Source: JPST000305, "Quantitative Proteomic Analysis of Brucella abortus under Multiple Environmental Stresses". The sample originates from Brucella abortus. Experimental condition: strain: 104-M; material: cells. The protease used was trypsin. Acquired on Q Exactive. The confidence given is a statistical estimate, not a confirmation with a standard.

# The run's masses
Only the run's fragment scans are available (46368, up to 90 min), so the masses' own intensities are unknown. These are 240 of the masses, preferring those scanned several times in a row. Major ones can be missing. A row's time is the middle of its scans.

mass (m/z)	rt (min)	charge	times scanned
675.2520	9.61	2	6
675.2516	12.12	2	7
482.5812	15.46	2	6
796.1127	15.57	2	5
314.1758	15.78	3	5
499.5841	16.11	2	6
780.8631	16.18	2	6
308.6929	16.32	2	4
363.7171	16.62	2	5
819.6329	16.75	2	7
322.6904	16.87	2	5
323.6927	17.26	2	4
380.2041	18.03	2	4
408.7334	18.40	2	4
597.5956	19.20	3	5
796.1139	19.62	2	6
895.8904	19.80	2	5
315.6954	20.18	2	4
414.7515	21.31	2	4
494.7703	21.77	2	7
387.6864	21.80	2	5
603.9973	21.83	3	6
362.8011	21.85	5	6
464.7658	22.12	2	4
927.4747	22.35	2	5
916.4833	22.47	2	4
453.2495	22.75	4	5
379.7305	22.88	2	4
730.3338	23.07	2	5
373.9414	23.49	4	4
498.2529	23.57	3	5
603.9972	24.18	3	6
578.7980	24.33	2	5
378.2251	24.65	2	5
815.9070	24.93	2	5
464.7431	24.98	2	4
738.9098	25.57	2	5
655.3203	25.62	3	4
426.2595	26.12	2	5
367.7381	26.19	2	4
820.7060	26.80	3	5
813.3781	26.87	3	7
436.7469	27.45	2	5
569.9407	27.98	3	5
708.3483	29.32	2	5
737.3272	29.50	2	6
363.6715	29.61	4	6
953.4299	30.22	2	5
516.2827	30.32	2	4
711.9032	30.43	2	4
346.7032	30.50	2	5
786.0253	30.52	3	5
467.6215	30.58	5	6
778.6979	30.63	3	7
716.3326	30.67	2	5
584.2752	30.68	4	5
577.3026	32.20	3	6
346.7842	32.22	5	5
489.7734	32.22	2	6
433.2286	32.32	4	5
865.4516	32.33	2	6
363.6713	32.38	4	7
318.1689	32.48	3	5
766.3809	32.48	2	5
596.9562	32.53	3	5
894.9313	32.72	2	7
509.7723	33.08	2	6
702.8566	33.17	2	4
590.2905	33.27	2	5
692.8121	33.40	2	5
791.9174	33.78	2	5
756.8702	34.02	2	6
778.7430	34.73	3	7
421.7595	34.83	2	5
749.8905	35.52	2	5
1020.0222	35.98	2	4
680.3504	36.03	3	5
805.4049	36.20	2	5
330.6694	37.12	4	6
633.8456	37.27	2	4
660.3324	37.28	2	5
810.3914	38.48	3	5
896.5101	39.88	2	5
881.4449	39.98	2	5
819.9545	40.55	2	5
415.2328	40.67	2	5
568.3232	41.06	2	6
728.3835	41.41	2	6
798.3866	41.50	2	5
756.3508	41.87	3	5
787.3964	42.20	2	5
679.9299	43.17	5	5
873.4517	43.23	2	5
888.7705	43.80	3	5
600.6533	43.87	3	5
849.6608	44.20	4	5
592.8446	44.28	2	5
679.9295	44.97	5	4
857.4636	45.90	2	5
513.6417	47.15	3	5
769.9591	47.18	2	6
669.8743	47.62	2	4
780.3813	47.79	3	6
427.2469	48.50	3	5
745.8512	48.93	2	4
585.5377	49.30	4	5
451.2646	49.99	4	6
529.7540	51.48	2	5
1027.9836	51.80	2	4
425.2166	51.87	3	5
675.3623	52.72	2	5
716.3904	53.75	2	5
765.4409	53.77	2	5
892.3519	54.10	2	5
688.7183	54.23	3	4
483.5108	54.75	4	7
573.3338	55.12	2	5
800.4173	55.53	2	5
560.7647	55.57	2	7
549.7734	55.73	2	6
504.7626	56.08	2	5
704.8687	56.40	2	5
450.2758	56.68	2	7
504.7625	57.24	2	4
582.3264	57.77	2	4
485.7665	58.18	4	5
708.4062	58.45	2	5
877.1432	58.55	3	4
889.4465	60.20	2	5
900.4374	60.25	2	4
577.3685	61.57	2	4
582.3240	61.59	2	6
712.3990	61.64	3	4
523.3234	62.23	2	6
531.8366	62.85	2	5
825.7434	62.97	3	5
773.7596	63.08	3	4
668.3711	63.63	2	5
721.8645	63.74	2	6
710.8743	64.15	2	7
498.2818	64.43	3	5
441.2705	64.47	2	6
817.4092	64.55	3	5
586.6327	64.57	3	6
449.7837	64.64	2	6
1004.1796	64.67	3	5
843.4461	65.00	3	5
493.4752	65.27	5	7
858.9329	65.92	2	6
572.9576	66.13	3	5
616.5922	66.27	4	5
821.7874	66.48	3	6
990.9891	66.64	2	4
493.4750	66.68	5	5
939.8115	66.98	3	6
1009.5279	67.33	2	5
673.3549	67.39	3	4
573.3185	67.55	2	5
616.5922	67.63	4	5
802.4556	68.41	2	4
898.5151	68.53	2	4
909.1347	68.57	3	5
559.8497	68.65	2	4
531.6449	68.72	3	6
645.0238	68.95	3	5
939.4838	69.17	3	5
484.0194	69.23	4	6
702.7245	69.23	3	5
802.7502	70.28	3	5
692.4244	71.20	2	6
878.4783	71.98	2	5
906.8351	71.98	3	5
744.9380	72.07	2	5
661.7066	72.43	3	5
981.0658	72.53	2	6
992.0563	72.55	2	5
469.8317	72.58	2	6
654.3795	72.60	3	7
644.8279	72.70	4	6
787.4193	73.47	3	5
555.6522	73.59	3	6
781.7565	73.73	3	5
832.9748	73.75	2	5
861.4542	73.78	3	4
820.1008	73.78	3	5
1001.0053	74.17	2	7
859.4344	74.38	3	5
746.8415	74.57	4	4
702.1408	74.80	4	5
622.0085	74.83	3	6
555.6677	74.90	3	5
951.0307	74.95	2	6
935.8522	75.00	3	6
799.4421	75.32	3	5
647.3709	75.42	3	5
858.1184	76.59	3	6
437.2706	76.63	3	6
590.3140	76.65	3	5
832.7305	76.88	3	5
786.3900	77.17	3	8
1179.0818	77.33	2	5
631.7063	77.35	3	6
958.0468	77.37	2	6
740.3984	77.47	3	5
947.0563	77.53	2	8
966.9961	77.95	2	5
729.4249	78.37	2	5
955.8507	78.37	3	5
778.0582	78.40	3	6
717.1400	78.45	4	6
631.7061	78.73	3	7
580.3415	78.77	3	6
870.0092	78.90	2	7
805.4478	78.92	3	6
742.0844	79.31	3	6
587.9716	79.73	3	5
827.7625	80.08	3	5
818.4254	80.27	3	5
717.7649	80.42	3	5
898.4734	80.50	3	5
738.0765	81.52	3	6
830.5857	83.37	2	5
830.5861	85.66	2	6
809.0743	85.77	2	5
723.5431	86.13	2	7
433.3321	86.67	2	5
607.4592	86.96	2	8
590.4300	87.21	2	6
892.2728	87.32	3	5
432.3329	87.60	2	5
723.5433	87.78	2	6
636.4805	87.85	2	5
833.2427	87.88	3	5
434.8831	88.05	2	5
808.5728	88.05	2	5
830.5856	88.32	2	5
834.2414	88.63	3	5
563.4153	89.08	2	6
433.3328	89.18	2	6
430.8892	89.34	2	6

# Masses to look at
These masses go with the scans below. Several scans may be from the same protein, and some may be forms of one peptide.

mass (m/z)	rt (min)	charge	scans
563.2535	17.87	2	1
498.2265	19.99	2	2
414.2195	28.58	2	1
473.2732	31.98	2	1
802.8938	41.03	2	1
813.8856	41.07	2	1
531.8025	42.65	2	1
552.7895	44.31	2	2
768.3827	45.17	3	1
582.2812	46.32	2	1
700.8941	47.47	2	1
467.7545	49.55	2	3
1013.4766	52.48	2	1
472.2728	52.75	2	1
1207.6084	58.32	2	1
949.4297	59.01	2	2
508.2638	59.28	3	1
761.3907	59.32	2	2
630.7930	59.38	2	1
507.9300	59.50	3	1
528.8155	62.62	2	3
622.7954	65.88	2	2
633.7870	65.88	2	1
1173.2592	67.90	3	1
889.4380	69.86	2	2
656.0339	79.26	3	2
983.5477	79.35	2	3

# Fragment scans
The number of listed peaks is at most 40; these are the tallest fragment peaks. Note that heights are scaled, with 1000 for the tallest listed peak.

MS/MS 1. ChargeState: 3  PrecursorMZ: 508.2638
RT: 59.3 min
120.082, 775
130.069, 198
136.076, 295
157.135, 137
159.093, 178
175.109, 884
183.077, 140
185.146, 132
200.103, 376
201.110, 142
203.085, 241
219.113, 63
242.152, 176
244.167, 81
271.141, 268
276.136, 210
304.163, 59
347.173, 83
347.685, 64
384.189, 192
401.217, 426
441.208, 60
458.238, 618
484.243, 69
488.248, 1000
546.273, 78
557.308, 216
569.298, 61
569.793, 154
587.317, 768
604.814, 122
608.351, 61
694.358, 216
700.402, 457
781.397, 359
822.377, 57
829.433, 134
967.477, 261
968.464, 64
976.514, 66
Matched peaks: 304.163 y2; 401.217 y3; 201.110 y3²⁺; 488.248 y4; 587.317 y5; 700.402 y6; 976.514 y8; 200.103 b2; 271.141 b3; 546.273 b5; 822.377 b7; 384.189 y3-NH3; 183.077 b2-NH3; 219.113 internal AF; 276.136 internal FQ; 347.173 internal QAF; 120.082 Imm-F
First choice: AQAFQFELVSPER via the M+1 peak
Confidence: firm
Source protein: ATP synthase epsilon chain (atpC, Q57B89)

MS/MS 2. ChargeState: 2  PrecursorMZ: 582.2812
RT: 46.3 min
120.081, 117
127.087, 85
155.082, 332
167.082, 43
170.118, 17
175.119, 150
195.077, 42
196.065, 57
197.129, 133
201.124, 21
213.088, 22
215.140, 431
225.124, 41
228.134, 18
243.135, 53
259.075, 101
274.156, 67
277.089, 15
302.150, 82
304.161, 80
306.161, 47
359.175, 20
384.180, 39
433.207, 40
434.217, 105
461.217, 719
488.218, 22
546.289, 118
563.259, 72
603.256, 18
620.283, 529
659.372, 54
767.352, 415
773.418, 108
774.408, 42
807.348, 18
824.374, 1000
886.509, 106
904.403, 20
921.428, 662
Matched peaks: 175.119 y1; 306.161 y2; 434.217 y3; 563.259 y4; 620.283 y5; 767.352 y6; 384.180 y6²⁺; 824.374 y7; 921.428 y8; 461.217 y8²⁺; 243.135 b2; 603.256 y5-NH3; 807.348 y7-NH3; 904.403 y8-NH3; 225.124 b2-H2O; 215.140 a2; 127.087 internal PG-CO; 155.082 internal PG; 302.150 internal PGF; 359.175 internal PGFG; 488.218 internal PGFGE; 120.081 Imm-F
First choice: ELPGFGEQMR
Confidence: firm
Source protein: Molybdopterin adenylyltransferase (BruAb2_0726, Q577Q2)

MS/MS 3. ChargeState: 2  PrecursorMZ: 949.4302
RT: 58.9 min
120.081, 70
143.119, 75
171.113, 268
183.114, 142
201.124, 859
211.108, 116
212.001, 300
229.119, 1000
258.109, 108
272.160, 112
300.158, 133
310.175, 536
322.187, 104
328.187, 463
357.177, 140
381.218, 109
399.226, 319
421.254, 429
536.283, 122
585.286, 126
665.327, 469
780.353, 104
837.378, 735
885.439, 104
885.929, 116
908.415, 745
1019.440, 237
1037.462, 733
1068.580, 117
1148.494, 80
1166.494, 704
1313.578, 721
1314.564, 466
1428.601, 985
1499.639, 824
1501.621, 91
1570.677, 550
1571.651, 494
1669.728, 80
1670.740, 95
Matched peaks: 322.187 y2; 421.254 y3; 536.283 y4; 665.327 y5; 780.353 y6; 837.378 y7; 908.415 y8; 1037.462 y9; 1166.494 y10; 1313.578 y11; 1428.601 y12; 1499.639 y13; 1570.677 y14; 1669.728 y15; 229.119 b2; 328.187 b3; 399.226 b4; 585.286 b6; 1019.440 y9-H2O; 1148.494 y10-H2O; 211.108 b2-H2O; 310.175 b3-H2O; 381.218 b4-H2O; 201.124 a2; 143.119 internal VA-CO; 171.113 internal VA; 258.109 internal AAD; 357.177 internal VAAD; 120.081 Imm-F; 1670.740 y15 iso1
First choice: EVVAADFEEAGDEDVFR
Confidence: firm
Source protein: DUF1476 domain-containing protein (BruAb1_0856, Q57DR2)

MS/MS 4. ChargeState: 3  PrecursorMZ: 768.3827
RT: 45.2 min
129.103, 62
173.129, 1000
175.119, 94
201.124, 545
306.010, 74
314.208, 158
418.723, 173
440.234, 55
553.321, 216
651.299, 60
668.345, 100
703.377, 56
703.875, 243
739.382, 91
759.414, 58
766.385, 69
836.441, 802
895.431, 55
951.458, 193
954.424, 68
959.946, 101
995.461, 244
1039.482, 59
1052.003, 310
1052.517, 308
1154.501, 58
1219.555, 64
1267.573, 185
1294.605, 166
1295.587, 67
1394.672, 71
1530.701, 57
Matched peaks: 175.119 y1; 440.234 y3; 553.321 y4; 668.345 y5; 739.382 y6; 836.441 y7; 418.723 y7²⁺; 951.458 y8; 1294.605 y11; 1530.701 y13; 895.431 y16²⁺; 959.946 y17²⁺; 995.461 y18²⁺; 1052.003 y19²⁺; 201.124 b2; 314.208 b3; 173.129 a2
First choice: TVLAESATHVDDIDPADIQHR
Confidence: firm
Source protein: ATP synthase epsilon chain (atpC, Q57B89)

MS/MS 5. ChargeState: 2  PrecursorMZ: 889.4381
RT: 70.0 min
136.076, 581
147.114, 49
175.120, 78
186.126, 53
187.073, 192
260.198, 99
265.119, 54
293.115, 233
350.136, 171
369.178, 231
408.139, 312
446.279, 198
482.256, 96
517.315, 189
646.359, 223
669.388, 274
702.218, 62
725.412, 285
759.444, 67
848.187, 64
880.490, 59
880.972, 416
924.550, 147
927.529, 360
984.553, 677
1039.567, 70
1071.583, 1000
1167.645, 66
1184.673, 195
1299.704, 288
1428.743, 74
Matched peaks: 147.114 y1; 260.198 y2; 446.279 y3; 517.315 y4; 646.359 y5; 759.444 y6; 927.529 y8; 984.553 y9; 1071.583 y10; 1184.673 y11; 1299.704 y12; 1428.743 y13; 187.073 b2; 350.136 b3; 1167.645 y11-NH3; 265.119 internal EY-CO; 293.115 internal EY; 408.139 internal YED; 136.076 Imm-Y
First choice: GEYEDLSGPAIEAWLK
Confidence: firm
Source protein: Molybdopterin adenylyltransferase (BruAb2_0726, Q577Q2)

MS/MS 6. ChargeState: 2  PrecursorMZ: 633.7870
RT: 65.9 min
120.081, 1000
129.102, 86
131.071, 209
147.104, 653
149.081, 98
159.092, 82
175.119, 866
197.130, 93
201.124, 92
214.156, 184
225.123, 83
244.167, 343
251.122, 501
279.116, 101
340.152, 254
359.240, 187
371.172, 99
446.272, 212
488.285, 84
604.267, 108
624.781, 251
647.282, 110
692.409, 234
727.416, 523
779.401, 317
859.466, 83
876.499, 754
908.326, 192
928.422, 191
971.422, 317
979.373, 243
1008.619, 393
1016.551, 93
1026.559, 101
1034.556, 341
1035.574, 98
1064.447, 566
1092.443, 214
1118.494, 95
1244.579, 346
Matched peaks: 175.119 y1; 359.240 y3; 488.285 y4; 279.116 b2; 908.326 b7; 979.373 b8; 1092.443 b9; 971.422 y8-NH3; 1118.494 y9-NH3; 251.122 a2; 624.781 p-H2O²⁺; 120.081 Imm-F
First choice: MFAFMEEAIR plus a sodium ion in place of a proton (+21.982 Da), site not determined
Confidence: good
Source protein: DUF1476 domain-containing protein (BruAb1_0856, Q57DR2)

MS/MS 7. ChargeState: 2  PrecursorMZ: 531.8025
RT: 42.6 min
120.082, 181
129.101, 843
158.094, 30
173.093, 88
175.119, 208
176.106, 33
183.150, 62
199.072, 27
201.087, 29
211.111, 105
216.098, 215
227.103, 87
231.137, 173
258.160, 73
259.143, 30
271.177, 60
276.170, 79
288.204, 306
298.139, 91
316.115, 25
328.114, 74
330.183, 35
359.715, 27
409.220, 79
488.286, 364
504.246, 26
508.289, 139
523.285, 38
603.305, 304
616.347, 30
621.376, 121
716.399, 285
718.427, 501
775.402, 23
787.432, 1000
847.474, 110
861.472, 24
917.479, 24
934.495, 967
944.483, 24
Matched peaks: 175.119 y1; 288.204 y2; 488.286 y4; 603.305 y5; 716.399 y6; 787.432 y7; 934.495 y8; 276.170 b2; 775.402 b7; 158.094 y1-NH3; 271.177 y2-NH3; 917.479 y8-NH3; 258.160 b2-H2O; 259.143 b2-NH3; 330.183 b3-NH3; 523.285 p-NH3²⁺; 173.093 internal AE-CO; 201.087 internal AE; 316.115 internal DAE; 120.082 Imm-F
First choice: KFALDAELR
Confidence: firm
Source protein: DUF1476 domain-containing protein (BruAb1_0856, Q57DR2)
Likely co-fragmented peptide: TNEPIVSFR (2+), giving 216.098 b2; 409.220 y3; 508.289 y4; 621.376 y5; 718.427 y6; 847.474 y7

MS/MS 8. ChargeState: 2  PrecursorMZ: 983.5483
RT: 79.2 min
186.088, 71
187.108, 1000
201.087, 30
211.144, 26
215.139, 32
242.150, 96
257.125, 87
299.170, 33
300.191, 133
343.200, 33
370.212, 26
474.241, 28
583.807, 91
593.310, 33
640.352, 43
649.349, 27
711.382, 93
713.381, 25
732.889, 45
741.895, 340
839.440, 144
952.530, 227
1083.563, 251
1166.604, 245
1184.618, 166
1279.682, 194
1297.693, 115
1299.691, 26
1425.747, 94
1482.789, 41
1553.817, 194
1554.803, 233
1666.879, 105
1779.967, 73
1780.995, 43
Matched peaks: 187.108 y2; 300.191 y3; 201.087 b2; 711.382 b6; 839.440 b7; 952.530 b8; 1083.563 b9; 1184.618 b10; 1297.693 b11; 649.349 b11²⁺; 1425.747 b12; 713.381 b12²⁺; 1482.789 b13; 741.895 b13²⁺; 1553.817 b14; 1666.879 b15; 1779.967 b16; 1166.604 b10-H2O; 583.807 b10-H2O²⁺; 1279.682 b11-H2O; 640.352 b11-H2O²⁺; 732.889 b13-H2O²⁺; 186.088 internal QG; 211.144 internal LP; 215.139 internal TL; 242.150 internal QL; 257.125 internal QGA; 299.170 internal LQG
First choice: AEIFLHQLMTLQGAILPA
Confidence: firm
Source protein: ATP synthase epsilon chain (atpC, Q57B89)

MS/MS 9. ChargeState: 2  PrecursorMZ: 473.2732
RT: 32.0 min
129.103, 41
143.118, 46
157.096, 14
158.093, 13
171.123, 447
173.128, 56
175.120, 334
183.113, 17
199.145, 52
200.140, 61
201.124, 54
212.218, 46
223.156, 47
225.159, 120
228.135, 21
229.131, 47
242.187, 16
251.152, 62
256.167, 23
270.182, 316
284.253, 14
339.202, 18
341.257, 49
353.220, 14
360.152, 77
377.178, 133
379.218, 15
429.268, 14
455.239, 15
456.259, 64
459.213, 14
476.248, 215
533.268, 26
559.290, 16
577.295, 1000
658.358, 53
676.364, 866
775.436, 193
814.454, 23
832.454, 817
Matched peaks: 175.120 y1; 377.178 y3; 476.248 y4; 577.295 y5; 676.364 y6; 775.436 y7; 832.454 y8; 270.182 b3; 158.093 y1-NH3; 360.152 y3-NH3; 559.290 y5-H2O; 658.358 y6-H2O; 379.218 y7-H2O²⁺; 143.118 a2; 242.187 a3; 129.103 internal GV-CO; 157.096 internal GV; 173.128 internal VT-CO; 183.113 internal VT-H2O; 199.145 internal VV; 201.124 internal VT; 256.167 internal GVV
First choice: IGVVTVSDR
Confidence: firm
Source protein: Molybdopterin adenylyltransferase (BruAb2_0726, Q577Q2)

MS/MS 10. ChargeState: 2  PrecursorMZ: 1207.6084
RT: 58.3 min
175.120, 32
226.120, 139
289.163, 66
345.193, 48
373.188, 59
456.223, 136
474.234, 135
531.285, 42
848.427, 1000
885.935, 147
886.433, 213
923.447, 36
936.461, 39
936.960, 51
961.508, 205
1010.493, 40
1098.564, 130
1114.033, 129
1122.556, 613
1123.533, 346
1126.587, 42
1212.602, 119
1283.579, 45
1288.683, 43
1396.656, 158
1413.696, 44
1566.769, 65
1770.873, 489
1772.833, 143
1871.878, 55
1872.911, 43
Matched peaks: none made
First choice: no peptide assigned

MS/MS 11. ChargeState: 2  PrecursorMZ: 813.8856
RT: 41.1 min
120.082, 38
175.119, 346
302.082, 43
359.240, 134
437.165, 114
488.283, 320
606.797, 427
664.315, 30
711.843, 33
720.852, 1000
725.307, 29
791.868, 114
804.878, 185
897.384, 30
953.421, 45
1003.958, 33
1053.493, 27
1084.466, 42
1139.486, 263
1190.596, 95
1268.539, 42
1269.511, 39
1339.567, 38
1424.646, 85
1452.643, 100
Matched peaks: none made
First choice: unknown

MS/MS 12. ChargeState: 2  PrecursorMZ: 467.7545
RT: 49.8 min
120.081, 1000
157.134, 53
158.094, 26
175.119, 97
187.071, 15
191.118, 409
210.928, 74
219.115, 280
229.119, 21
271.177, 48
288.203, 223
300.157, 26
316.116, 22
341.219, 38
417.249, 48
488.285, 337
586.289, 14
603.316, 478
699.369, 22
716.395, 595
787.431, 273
Relative to scan 7, the neutral mass is about 128.10 Da lighter. Shared peaks include that scan's y1, y2, y4, y5, y6 and y7.
Matched peaks: 175.119 y1; 288.203 y2; 417.249 y3; 488.285 y4; 603.316 y5; 716.395 y6; 787.431 y7; 219.115 b2; 158.094 y1-NH3; 271.177 y2-NH3; 586.289 y5-NH3; 699.369 y6-NH3; 191.118 a2; 187.071 internal DA; 229.119 internal LD; 300.157 internal ALD; 316.116 internal DAE; 120.081 Imm-F
First choice: FALDAELR
Confidence: firm
Source protein: DUF1476 domain-containing protein (BruAb1_0856, Q57DR2)

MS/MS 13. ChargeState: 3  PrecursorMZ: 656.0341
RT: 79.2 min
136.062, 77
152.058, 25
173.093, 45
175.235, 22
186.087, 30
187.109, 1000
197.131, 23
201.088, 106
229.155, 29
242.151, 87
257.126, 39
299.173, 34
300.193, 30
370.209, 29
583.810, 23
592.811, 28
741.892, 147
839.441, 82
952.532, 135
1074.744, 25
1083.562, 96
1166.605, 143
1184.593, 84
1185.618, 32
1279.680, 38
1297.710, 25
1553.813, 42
The same neutral mass as scan 8, in a different charge state and at about the same time. Recurring here: scan 8's b7, b8, b9, b11, b13²⁺, b14, y2 and y3.
Matched peaks: 187.109 y2; 300.193 y3; 201.088 b2; 839.441 b7; 952.532 b8; 1083.562 b9; 592.811 b10²⁺; 1297.710 b11; 741.892 b13²⁺; 1553.813 b14; 1166.605 b10-H2O; 583.810 b10-H2O²⁺; 1279.680 b11-H2O; 173.093 a2; 186.087 internal QG; 242.151 internal QL; 257.126 internal QGA; 299.173 internal LQG; 370.209 internal LQGA
First choice: AEIFLHQLMTLQGAILPA
Confidence: firm
Source protein: ATP synthase epsilon chain (atpC, Q57B89)

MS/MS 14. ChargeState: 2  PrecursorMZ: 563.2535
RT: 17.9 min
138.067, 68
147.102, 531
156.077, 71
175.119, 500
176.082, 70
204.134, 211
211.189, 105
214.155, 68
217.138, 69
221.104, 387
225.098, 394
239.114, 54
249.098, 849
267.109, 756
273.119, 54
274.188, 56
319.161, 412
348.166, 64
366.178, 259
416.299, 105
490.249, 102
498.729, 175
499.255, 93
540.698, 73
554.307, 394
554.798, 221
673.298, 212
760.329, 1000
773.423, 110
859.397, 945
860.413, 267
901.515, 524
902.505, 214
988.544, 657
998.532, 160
Matched peaks: 175.119 y1; 760.329 y6; 859.397 y7; 498.729 y8²⁺; 267.109 b2; 366.178 b3; 673.298 b6; 273.119 y2-NH3; 249.098 b2-H2O; 348.166 b3-H2O; 239.114 a2
First choice: EHVSGYYDR
Confidence: firm
Source protein: Hypothetical membrane protein (BruAb1_1664, Q57BK1)

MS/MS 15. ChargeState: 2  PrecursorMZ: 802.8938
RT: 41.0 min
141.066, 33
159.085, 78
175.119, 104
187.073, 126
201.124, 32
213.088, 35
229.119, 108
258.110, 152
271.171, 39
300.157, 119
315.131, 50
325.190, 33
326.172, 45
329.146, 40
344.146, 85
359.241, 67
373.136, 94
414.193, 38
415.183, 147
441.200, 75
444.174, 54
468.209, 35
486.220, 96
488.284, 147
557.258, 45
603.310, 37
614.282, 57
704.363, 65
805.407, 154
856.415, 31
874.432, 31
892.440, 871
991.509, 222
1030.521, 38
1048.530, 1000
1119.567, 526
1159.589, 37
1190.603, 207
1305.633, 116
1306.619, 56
Matched peaks: 175.119 y1; 359.241 y3; 488.284 y4; 603.310 y5; 704.363 y6; 805.407 y7; 892.440 y8; 991.509 y9; 1048.530 y10; 1119.567 y11; 1190.603 y12; 1305.633 y13; 187.073 b2; 300.157 b3; 415.183 b4; 486.220 b5; 557.258 b6; 614.282 b7; 874.432 y8-H2O; 1030.521 y10-H2O; 468.209 b5-H2O; 201.124 internal DL-CO; 229.119 internal DL; 258.110 internal DAA; 315.131 internal DAAG; 344.146 internal DLD
First choice: ADLDAAGVSTTDEAIR
Confidence: firm
Source protein: DUF1476 domain-containing protein (BruAb1_0856, Q57DR2)

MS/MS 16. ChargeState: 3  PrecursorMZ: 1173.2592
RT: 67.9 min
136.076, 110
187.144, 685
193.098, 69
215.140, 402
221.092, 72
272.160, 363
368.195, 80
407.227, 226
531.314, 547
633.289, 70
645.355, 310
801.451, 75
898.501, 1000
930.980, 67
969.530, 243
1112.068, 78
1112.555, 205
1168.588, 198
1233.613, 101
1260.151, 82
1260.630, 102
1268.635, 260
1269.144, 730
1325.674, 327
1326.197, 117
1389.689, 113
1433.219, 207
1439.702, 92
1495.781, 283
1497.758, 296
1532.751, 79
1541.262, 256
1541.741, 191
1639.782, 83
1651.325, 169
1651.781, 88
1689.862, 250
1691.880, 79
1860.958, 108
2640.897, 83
Matched peaks: none made
First choice: unknown

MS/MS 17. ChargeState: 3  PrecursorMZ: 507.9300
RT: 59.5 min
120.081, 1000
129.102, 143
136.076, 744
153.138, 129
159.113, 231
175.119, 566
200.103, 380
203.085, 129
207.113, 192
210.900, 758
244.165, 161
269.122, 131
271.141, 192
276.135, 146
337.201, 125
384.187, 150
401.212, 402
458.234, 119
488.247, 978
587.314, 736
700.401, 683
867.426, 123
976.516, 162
Matched peaks: 175.119 y1; 401.212 y3; 488.247 y4; 587.314 y5; 700.401 y6; 976.516 y8; 200.103 b2; 271.141 b3; 384.187 y3-NH3; 276.135 internal FQ; 120.081 Imm-F
First choice: AQAFQFELVSPER
Confidence: firm
Source protein: ATP synthase epsilon chain (atpC, Q57B89)

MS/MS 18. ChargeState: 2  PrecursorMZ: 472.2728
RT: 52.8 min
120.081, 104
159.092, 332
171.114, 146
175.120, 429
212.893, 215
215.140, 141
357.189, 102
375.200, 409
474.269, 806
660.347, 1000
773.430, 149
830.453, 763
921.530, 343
Matched peaks: 175.120 y1; 375.200 y3; 474.269 y4; 660.347 y5; 773.430 y6; 830.453 y7; 171.114 b2; 357.189 y3-H2O; 159.092 Imm-W
First choice: LGLWVAER
Confidence: firm
Source protein: DUF1476 domain-containing protein (BruAb1_0856, Q57DR2)

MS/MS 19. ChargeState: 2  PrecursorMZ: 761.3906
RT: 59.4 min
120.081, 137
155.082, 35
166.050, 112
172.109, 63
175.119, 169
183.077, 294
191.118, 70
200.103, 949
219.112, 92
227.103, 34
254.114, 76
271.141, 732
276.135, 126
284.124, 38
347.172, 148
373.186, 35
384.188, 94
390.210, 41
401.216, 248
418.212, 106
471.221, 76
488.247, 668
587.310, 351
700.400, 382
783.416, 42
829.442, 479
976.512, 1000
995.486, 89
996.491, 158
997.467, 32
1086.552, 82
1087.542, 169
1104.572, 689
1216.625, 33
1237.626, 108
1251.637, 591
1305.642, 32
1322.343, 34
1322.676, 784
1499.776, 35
Same neutral mass as scan 17, at another charge and at about the same time. Shared peaks include scan 17's b2, b3, y1, y3, y4, y5, y6 and y8.
Matched peaks: 175.119 y1; 401.216 y3; 488.247 y4; 587.310 y5; 700.400 y6; 829.442 y7; 976.512 y8; 1104.572 y9; 1251.637 y10; 1322.676 y11; 200.103 b2; 271.141 b3; 418.212 b4; 384.188 y3-NH3; 471.221 y4-NH3; 1086.552 y9-H2O; 1087.542 y9-NH3; 1305.642 y11-NH3; 183.077 b2-NH3; 254.114 b3-NH3; 172.109 a2; 191.118 internal AF-CO; 219.112 internal AF; 227.103 internal PE; 276.135 internal FQ; 347.172 internal QAF; 120.081 Imm-F
First choice: AQAFQFELVSPER
Confidence: firm
Source protein: ATP synthase epsilon chain (atpC, Q57B89)

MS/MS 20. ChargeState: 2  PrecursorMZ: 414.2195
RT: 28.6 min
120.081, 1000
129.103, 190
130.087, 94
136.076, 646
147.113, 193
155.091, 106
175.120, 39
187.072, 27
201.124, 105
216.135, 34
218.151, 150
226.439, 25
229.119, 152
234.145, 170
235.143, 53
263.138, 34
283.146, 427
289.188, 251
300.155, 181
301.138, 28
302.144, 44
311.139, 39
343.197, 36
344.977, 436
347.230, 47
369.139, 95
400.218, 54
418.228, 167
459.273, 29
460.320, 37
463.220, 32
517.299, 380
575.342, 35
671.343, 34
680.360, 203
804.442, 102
Matched peaks: 147.113 y1; 218.151 y2; 289.188 y3; 418.228 y4; 517.299 y5; 680.360 y6; 311.139 b2; 129.103 y1-H2O; 130.087 y1-NH3; 201.124 y2-NH3; 400.218 y4-H2O; 283.146 a2; 229.119 internal VE; 235.143 internal YV-CO; 263.138 internal YV; 300.155 internal VEA; 463.220 internal YVEA; 120.081 Imm-F; 136.076 Imm-Y
First choice: FYVEAAK
Confidence: firm
Source protein: Hypothetical membrane protein (BruAb1_1664, Q57BK1)

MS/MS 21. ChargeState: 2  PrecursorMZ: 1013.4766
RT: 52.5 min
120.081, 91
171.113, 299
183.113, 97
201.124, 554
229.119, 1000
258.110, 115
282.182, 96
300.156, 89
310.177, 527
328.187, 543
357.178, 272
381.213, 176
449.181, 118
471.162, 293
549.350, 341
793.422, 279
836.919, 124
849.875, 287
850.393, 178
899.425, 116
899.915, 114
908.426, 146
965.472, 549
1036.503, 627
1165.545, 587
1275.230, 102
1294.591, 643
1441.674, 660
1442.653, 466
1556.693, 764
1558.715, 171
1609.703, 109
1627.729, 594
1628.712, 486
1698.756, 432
Against scan 3, this peptide measures about 128.09 Da heavier. Recurring here: scan 3's b2 and b3. Shifted by that mass: that scan's y3 to 549.350 (y4 here), y5 to 793.422 (y6 here), y7 to 965.472 (y8 here), y8 to 1036.503 (y9 here), y9 to 1165.545 (y10 here).
Matched peaks: 549.350 y4; 793.422 y6; 965.472 y8; 1036.503 y9; 1165.545 y10; 1294.591 y11; 1441.674 y12; 1556.693 y13; 1627.729 y14; 1698.756 y15; 849.875 y15²⁺; 899.425 y16²⁺; 229.119 b2; 328.187 b3; 1609.703 y14-H2O; 310.177 b3-H2O; 381.213 b4-H2O; 201.124 a2; 171.113 internal VA; 258.110 internal AAD; 357.178 internal VAAD; 120.081 Imm-F
First choice: EVVAADFEEAGDEDVFRK
Confidence: firm
Source protein: DUF1476 domain-containing protein (BruAb1_0856, Q57DR2)

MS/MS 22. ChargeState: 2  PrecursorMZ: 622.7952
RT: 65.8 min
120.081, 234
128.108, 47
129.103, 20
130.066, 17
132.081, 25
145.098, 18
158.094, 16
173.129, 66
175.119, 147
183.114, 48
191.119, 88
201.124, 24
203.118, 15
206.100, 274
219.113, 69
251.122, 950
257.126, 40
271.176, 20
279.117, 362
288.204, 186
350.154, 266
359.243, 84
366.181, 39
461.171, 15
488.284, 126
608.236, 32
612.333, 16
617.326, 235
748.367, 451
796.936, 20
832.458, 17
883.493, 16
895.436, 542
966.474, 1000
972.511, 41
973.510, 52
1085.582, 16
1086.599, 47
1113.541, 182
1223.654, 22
Relative to scan 6, the neutral mass is about 21.98 Da lighter. The peaks in common include that scan's b2, y1, y3 and y4.
Matched peaks: 175.119 y1; 288.204 y2; 359.243 y3; 488.284 y4; 617.326 y5; 748.367 y6; 895.436 y7; 966.474 y8; 1113.541 y9; 279.117 b2; 350.154 b3; 158.094 y1-NH3; 271.176 y2-NH3; 251.122 a2; 191.119 internal FA-CO; 219.113 internal FA; 366.181 internal FAF; 461.171 internal MEEA; 120.081 Imm-F
First choice: MFAFMEEAIR
Confidence: firm
Source protein: DUF1476 domain-containing protein (BruAb1_0856, Q57DR2)

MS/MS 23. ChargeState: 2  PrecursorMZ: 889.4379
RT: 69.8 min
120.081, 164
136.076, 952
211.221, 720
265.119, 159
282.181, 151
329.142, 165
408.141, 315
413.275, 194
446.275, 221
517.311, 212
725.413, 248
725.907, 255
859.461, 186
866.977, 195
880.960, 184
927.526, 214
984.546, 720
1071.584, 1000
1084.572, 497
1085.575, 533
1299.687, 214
The same precursor as scan 5 and at about the same time. Shared peaks include scan 5's y3, y4, y8, y9, y10 and y12.
Matched peaks: 446.275 y3; 517.311 y4; 927.526 y8; 984.546 y9; 1071.584 y10; 1299.687 y12; 282.181 internal PAI; 408.141 internal YED; 136.076 Imm-Y
First choice: GEYEDLSGPAIEAWLK
Confidence: good
Source protein: Molybdopterin adenylyltransferase (BruAb2_0726, Q577Q2)

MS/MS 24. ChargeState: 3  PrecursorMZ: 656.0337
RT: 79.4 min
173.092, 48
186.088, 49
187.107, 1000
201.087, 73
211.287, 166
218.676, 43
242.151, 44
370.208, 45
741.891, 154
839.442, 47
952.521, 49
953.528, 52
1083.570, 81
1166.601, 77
The same precursor as scan 13 and at about the same time. Shared peaks include scan 13's b2, b7, b8, b9, b13²⁺ and y2.
Matched peaks: 187.107 y2; 201.087 b2; 839.442 b7; 952.521 b8; 1083.570 b9; 741.891 b13²⁺; 1166.601 b10-H2O; 173.092 a2; 186.088 internal QG; 242.151 internal QL; 370.208 internal LQGA; 953.528 b8 iso1
First choice: AEIFLHQLMTLQGAILPA
Confidence: good
Source protein: ATP synthase epsilon chain (atpC, Q57B89)

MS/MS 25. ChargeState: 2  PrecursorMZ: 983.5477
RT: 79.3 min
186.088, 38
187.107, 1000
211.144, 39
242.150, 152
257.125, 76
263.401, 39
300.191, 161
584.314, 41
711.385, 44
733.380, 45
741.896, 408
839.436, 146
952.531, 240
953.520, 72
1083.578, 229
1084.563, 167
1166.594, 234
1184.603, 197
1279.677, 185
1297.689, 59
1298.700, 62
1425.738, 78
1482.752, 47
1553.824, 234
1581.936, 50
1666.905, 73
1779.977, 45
Same neutral mass as scan 13, at another charge and at about the same time. Shared peaks include that scan's b7, b8, b9, b11, b13²⁺, b14, y2 and y3.
Matched peaks: 187.107 y2; 300.191 y3; 711.385 b6; 839.436 b7; 952.531 b8; 1083.578 b9; 1184.603 b10; 1297.689 b11; 1425.738 b12; 1482.752 b13; 741.896 b13²⁺; 1553.824 b14; 1666.905 b15; 1779.977 b16; 1166.594 b10-H2O; 1279.677 b11-H2O; 733.380 b13-NH3²⁺; 186.088 internal QG; 211.144 internal LP; 242.150 internal QL; 257.125 internal QGA; 1298.700 b11 iso1
First choice: AEIFLHQLMTLQGAILPA
Confidence: firm
Source protein: ATP synthase epsilon chain (atpC, Q57B89)

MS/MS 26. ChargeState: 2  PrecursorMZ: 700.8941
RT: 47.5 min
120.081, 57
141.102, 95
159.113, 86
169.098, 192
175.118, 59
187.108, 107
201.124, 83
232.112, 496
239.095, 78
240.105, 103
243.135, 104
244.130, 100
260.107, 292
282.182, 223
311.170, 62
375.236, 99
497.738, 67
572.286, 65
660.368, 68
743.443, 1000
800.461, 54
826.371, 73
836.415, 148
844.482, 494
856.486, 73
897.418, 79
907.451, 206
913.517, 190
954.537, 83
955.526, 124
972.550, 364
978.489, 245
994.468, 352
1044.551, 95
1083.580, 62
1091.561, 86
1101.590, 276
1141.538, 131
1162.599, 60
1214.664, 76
Matched peaks: 175.118 y1; 375.236 y3; 743.443 y7; 844.482 y8; 972.550 y9; 1101.590 y10; 1214.664 y11; 187.108 b2; 954.537 y9-H2O; 955.526 y9-NH3; 1083.580 y10-H2O; 169.098 b2-H2O; 282.182 b3-H2O; 159.113 a2; 201.124 internal SL; 243.135 internal LE
First choice: VSLEQTPTAVLSR
Confidence: firm
Source protein: Molybdopterin adenylyltransferase (BruAb2_0726, Q577Q2)

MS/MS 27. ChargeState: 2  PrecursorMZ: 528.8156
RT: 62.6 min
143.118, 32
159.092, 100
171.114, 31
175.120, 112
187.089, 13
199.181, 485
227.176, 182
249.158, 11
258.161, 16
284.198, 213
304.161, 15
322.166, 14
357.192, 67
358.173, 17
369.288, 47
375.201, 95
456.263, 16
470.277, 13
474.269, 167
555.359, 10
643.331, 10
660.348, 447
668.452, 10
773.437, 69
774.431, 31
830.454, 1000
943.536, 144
Against scan 18, the neutral mass is about 113.09 Da heavier. Shared peaks include scan 18's y1, y3, y4, y5, y6 and y7. Shifted by that mass: scan 18's b2 to 284.198 (b3 here).
Matched peaks: 175.120 y1; 304.161 y2; 375.201 y3; 474.269 y4; 660.348 y5; 773.437 y6; 830.454 y7; 943.536 y8; 227.176 b2; 284.198 b3; 357.192 y3-H2O; 358.173 y3-NH3; 456.263 y4-H2O; 322.166 y5-NH3²⁺; 199.181 a2; 143.118 internal LG-CO; 171.114 internal LG; 470.277 internal LGLW; 159.092 Imm-W
First choice: LLGLWVAER
Confidence: firm
Source protein: DUF1476 domain-containing protein (BruAb1_0856, Q57DR2)

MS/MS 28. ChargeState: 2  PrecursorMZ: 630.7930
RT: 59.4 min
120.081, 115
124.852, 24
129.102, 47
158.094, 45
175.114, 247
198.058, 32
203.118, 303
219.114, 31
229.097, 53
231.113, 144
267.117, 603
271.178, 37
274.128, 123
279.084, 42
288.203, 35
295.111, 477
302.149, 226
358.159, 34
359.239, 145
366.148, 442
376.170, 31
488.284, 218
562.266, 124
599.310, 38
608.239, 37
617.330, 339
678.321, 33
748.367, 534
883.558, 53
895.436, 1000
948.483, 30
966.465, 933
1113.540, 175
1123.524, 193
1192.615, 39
Relative to scan 22, this peptide measures about 16.00 Da heavier. The peaks in common include that scan's y2, y3, y4, y5, y6, y7, y8 and y9. Moved by the same mass: that scan's b2 to 295.111, b3 to 366.148.
Matched peaks: 288.203 y2; 359.239 y3; 488.284 y4; 617.330 y5; 748.367 y6; 895.436 y7; 966.465 y8; 1113.540 y9; 295.111 b2; 366.148 b3; 158.094 y1-NH3; 271.178 y2-NH3; 599.310 y5-H2O; 231.113 b2-CH4SO; 302.149 b3-CH4SO; 267.117 a2; 219.114 internal FA; 120.081 Imm-F
First choice: M(+15.99)FAFMEEAIR
Confidence: firm
Source protein: DUF1476 domain-containing protein (BruAb1_0856, Q57DR2)

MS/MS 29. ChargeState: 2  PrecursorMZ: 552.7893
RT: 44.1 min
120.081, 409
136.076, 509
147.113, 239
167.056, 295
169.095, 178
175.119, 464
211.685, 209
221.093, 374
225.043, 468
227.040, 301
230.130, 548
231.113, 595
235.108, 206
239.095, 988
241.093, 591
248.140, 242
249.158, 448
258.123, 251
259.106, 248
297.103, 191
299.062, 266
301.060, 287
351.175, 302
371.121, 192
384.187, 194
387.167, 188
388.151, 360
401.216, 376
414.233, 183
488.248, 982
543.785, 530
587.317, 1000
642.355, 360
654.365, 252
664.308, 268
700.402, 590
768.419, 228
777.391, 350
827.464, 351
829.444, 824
Compared with scan 19, the neutral mass is about 417.20 Da lighter. Shared peaks include that scan's y1, y3, y4, y5, y6 and y7.
Matched peaks: 175.119 y1; 401.216 y3; 488.248 y4; 587.317 y5; 700.402 y6; 829.444 y7; 384.187 y3-NH3; 258.123 b2-H2O; 259.106 b2-NH3; 387.167 b3-H2O; 388.151 b3-NH3; 248.140 a2; 543.785 p-H2O²⁺; 120.081 Imm-F
First choice: QFELVSPER
Confidence: firm
Source protein: ATP synthase epsilon chain (atpC, Q57B89)

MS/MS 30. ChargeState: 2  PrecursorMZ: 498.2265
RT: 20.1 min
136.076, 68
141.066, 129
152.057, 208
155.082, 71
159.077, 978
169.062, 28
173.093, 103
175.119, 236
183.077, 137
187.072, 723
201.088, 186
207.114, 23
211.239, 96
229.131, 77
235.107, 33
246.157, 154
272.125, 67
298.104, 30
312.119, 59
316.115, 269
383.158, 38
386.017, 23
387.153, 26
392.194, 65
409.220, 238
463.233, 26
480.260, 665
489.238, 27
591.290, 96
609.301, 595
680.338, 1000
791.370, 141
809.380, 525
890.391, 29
Matched peaks: 175.119 y1; 246.157 y2; 409.220 y3; 480.260 y4; 609.301 y5; 680.338 y6; 809.380 y7; 187.072 b2; 316.115 b3; 387.153 b4; 229.131 y2-NH3; 392.194 y3-NH3; 463.233 y4-NH3; 591.290 y5-H2O; 791.370 y7-H2O; 169.062 b2-H2O; 298.104 b3-H2O; 159.077 a2; 173.093 internal AE-CO; 183.077 internal AE-H2O; 201.088 internal AE; 207.114 internal AY-CO; 235.107 internal AY; 272.125 internal AEA; 136.076 Imm-Y
First choice: DAEAEAYAR
Confidence: firm
Source protein: DUF1476 domain-containing protein (BruAb1_0856, Q57DR2)

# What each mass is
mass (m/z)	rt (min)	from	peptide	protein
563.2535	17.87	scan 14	EHVSGYYDR	Hypothetical membrane protein (Q57BK1)
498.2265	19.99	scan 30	DAEAEAYAR	DUF1476 domain-containing protein (Q57DR2)
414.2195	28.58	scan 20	FYVEAAK	Hypothetical membrane protein (Q57BK1)
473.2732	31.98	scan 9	IGVVTVSDR	Molybdopterin adenylyltransferase (Q577Q2)
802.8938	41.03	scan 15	ADLDAAGVSTTDEAIR	DUF1476 domain-containing protein (Q57DR2)
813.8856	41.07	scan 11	unlabelled	-
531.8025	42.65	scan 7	KFALDAELR	DUF1476 domain-containing protein (Q57DR2)
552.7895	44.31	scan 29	QFELVSPER	atpC
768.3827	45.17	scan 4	TVLAESATHVDDIDPADIQHR	atpC
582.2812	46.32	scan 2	ELPGFGEQMR	Molybdopterin adenylyltransferase (Q577Q2)
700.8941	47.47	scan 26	VSLEQTPTAVLSR	Molybdopterin adenylyltransferase (Q577Q2)
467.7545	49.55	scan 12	FALDAELR	DUF1476 domain-containing protein (Q57DR2)
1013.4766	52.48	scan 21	EVVAADFEEAGDEDVFRK	DUF1476 domain-containing protein (Q57DR2)
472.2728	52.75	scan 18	LGLWVAER	DUF1476 domain-containing protein (Q57DR2)
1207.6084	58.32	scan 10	unlabelled	-
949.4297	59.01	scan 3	EVVAADFEEAGDEDVFR	DUF1476 domain-containing protein (Q57DR2)
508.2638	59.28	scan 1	AQAFQFELVSPER via the M+1 peak	atpC
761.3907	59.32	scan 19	AQAFQFELVSPER	atpC
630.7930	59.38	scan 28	M(+15.99)FAFMEEAIR	DUF1476 domain-containing protein (Q57DR2)
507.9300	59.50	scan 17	AQAFQFELVSPER	atpC
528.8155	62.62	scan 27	LLGLWVAER	DUF1476 domain-containing protein (Q57DR2)
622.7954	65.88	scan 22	MFAFMEEAIR	DUF1476 domain-containing protein (Q57DR2)
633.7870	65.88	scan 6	MFAFMEEAIR and a sodium ion in place of a proton (+21.982 Da), position not fixed by the fragments	DUF1476 domain-containing protein (Q57DR2)
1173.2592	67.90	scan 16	unlabelled	-
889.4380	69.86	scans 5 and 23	GEYEDLSGPAIEAWLK	Molybdopterin adenylyltransferase (Q577Q2)
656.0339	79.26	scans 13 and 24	AEIFLHQLMTLQGAILPA	atpC
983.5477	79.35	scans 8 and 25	AEIFLHQLMTLQGAILPA	atpC

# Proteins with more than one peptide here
- Scans 1, 4, 8, 13, 17, 19, 24, 25 and 29: 4 peptides of ATP synthase epsilon chain (atpC, Q57B89). These scans cover residues 2-14, 78-98 and 118-135 of its 135 residues.
- Scans 2, 5, 9, 23 and 26: 4 peptides of Molybdopterin adenylyltransferase (BruAb2_0726, Q577Q2). These scans cover residues 3-11, 15-30, 92-101 and 103-115 of its 172 residues.
- Scans 3, 6, 7, 12, 15, 18, 21, 22, 27, 28 and 30: 9 peptides of DUF1476 domain-containing protein (BruAb1_0856, Q57DR2). These scans cover residues 15-23, 33-41, 46-72, 75-90 and 93-102 of its 107 residues.
- Scans 14 and 20: 2 peptides of Hypothetical membrane protein (BruAb1_1664, Q57BK1). These scans cover residues 86-94 and 122-128 of its 327 residues.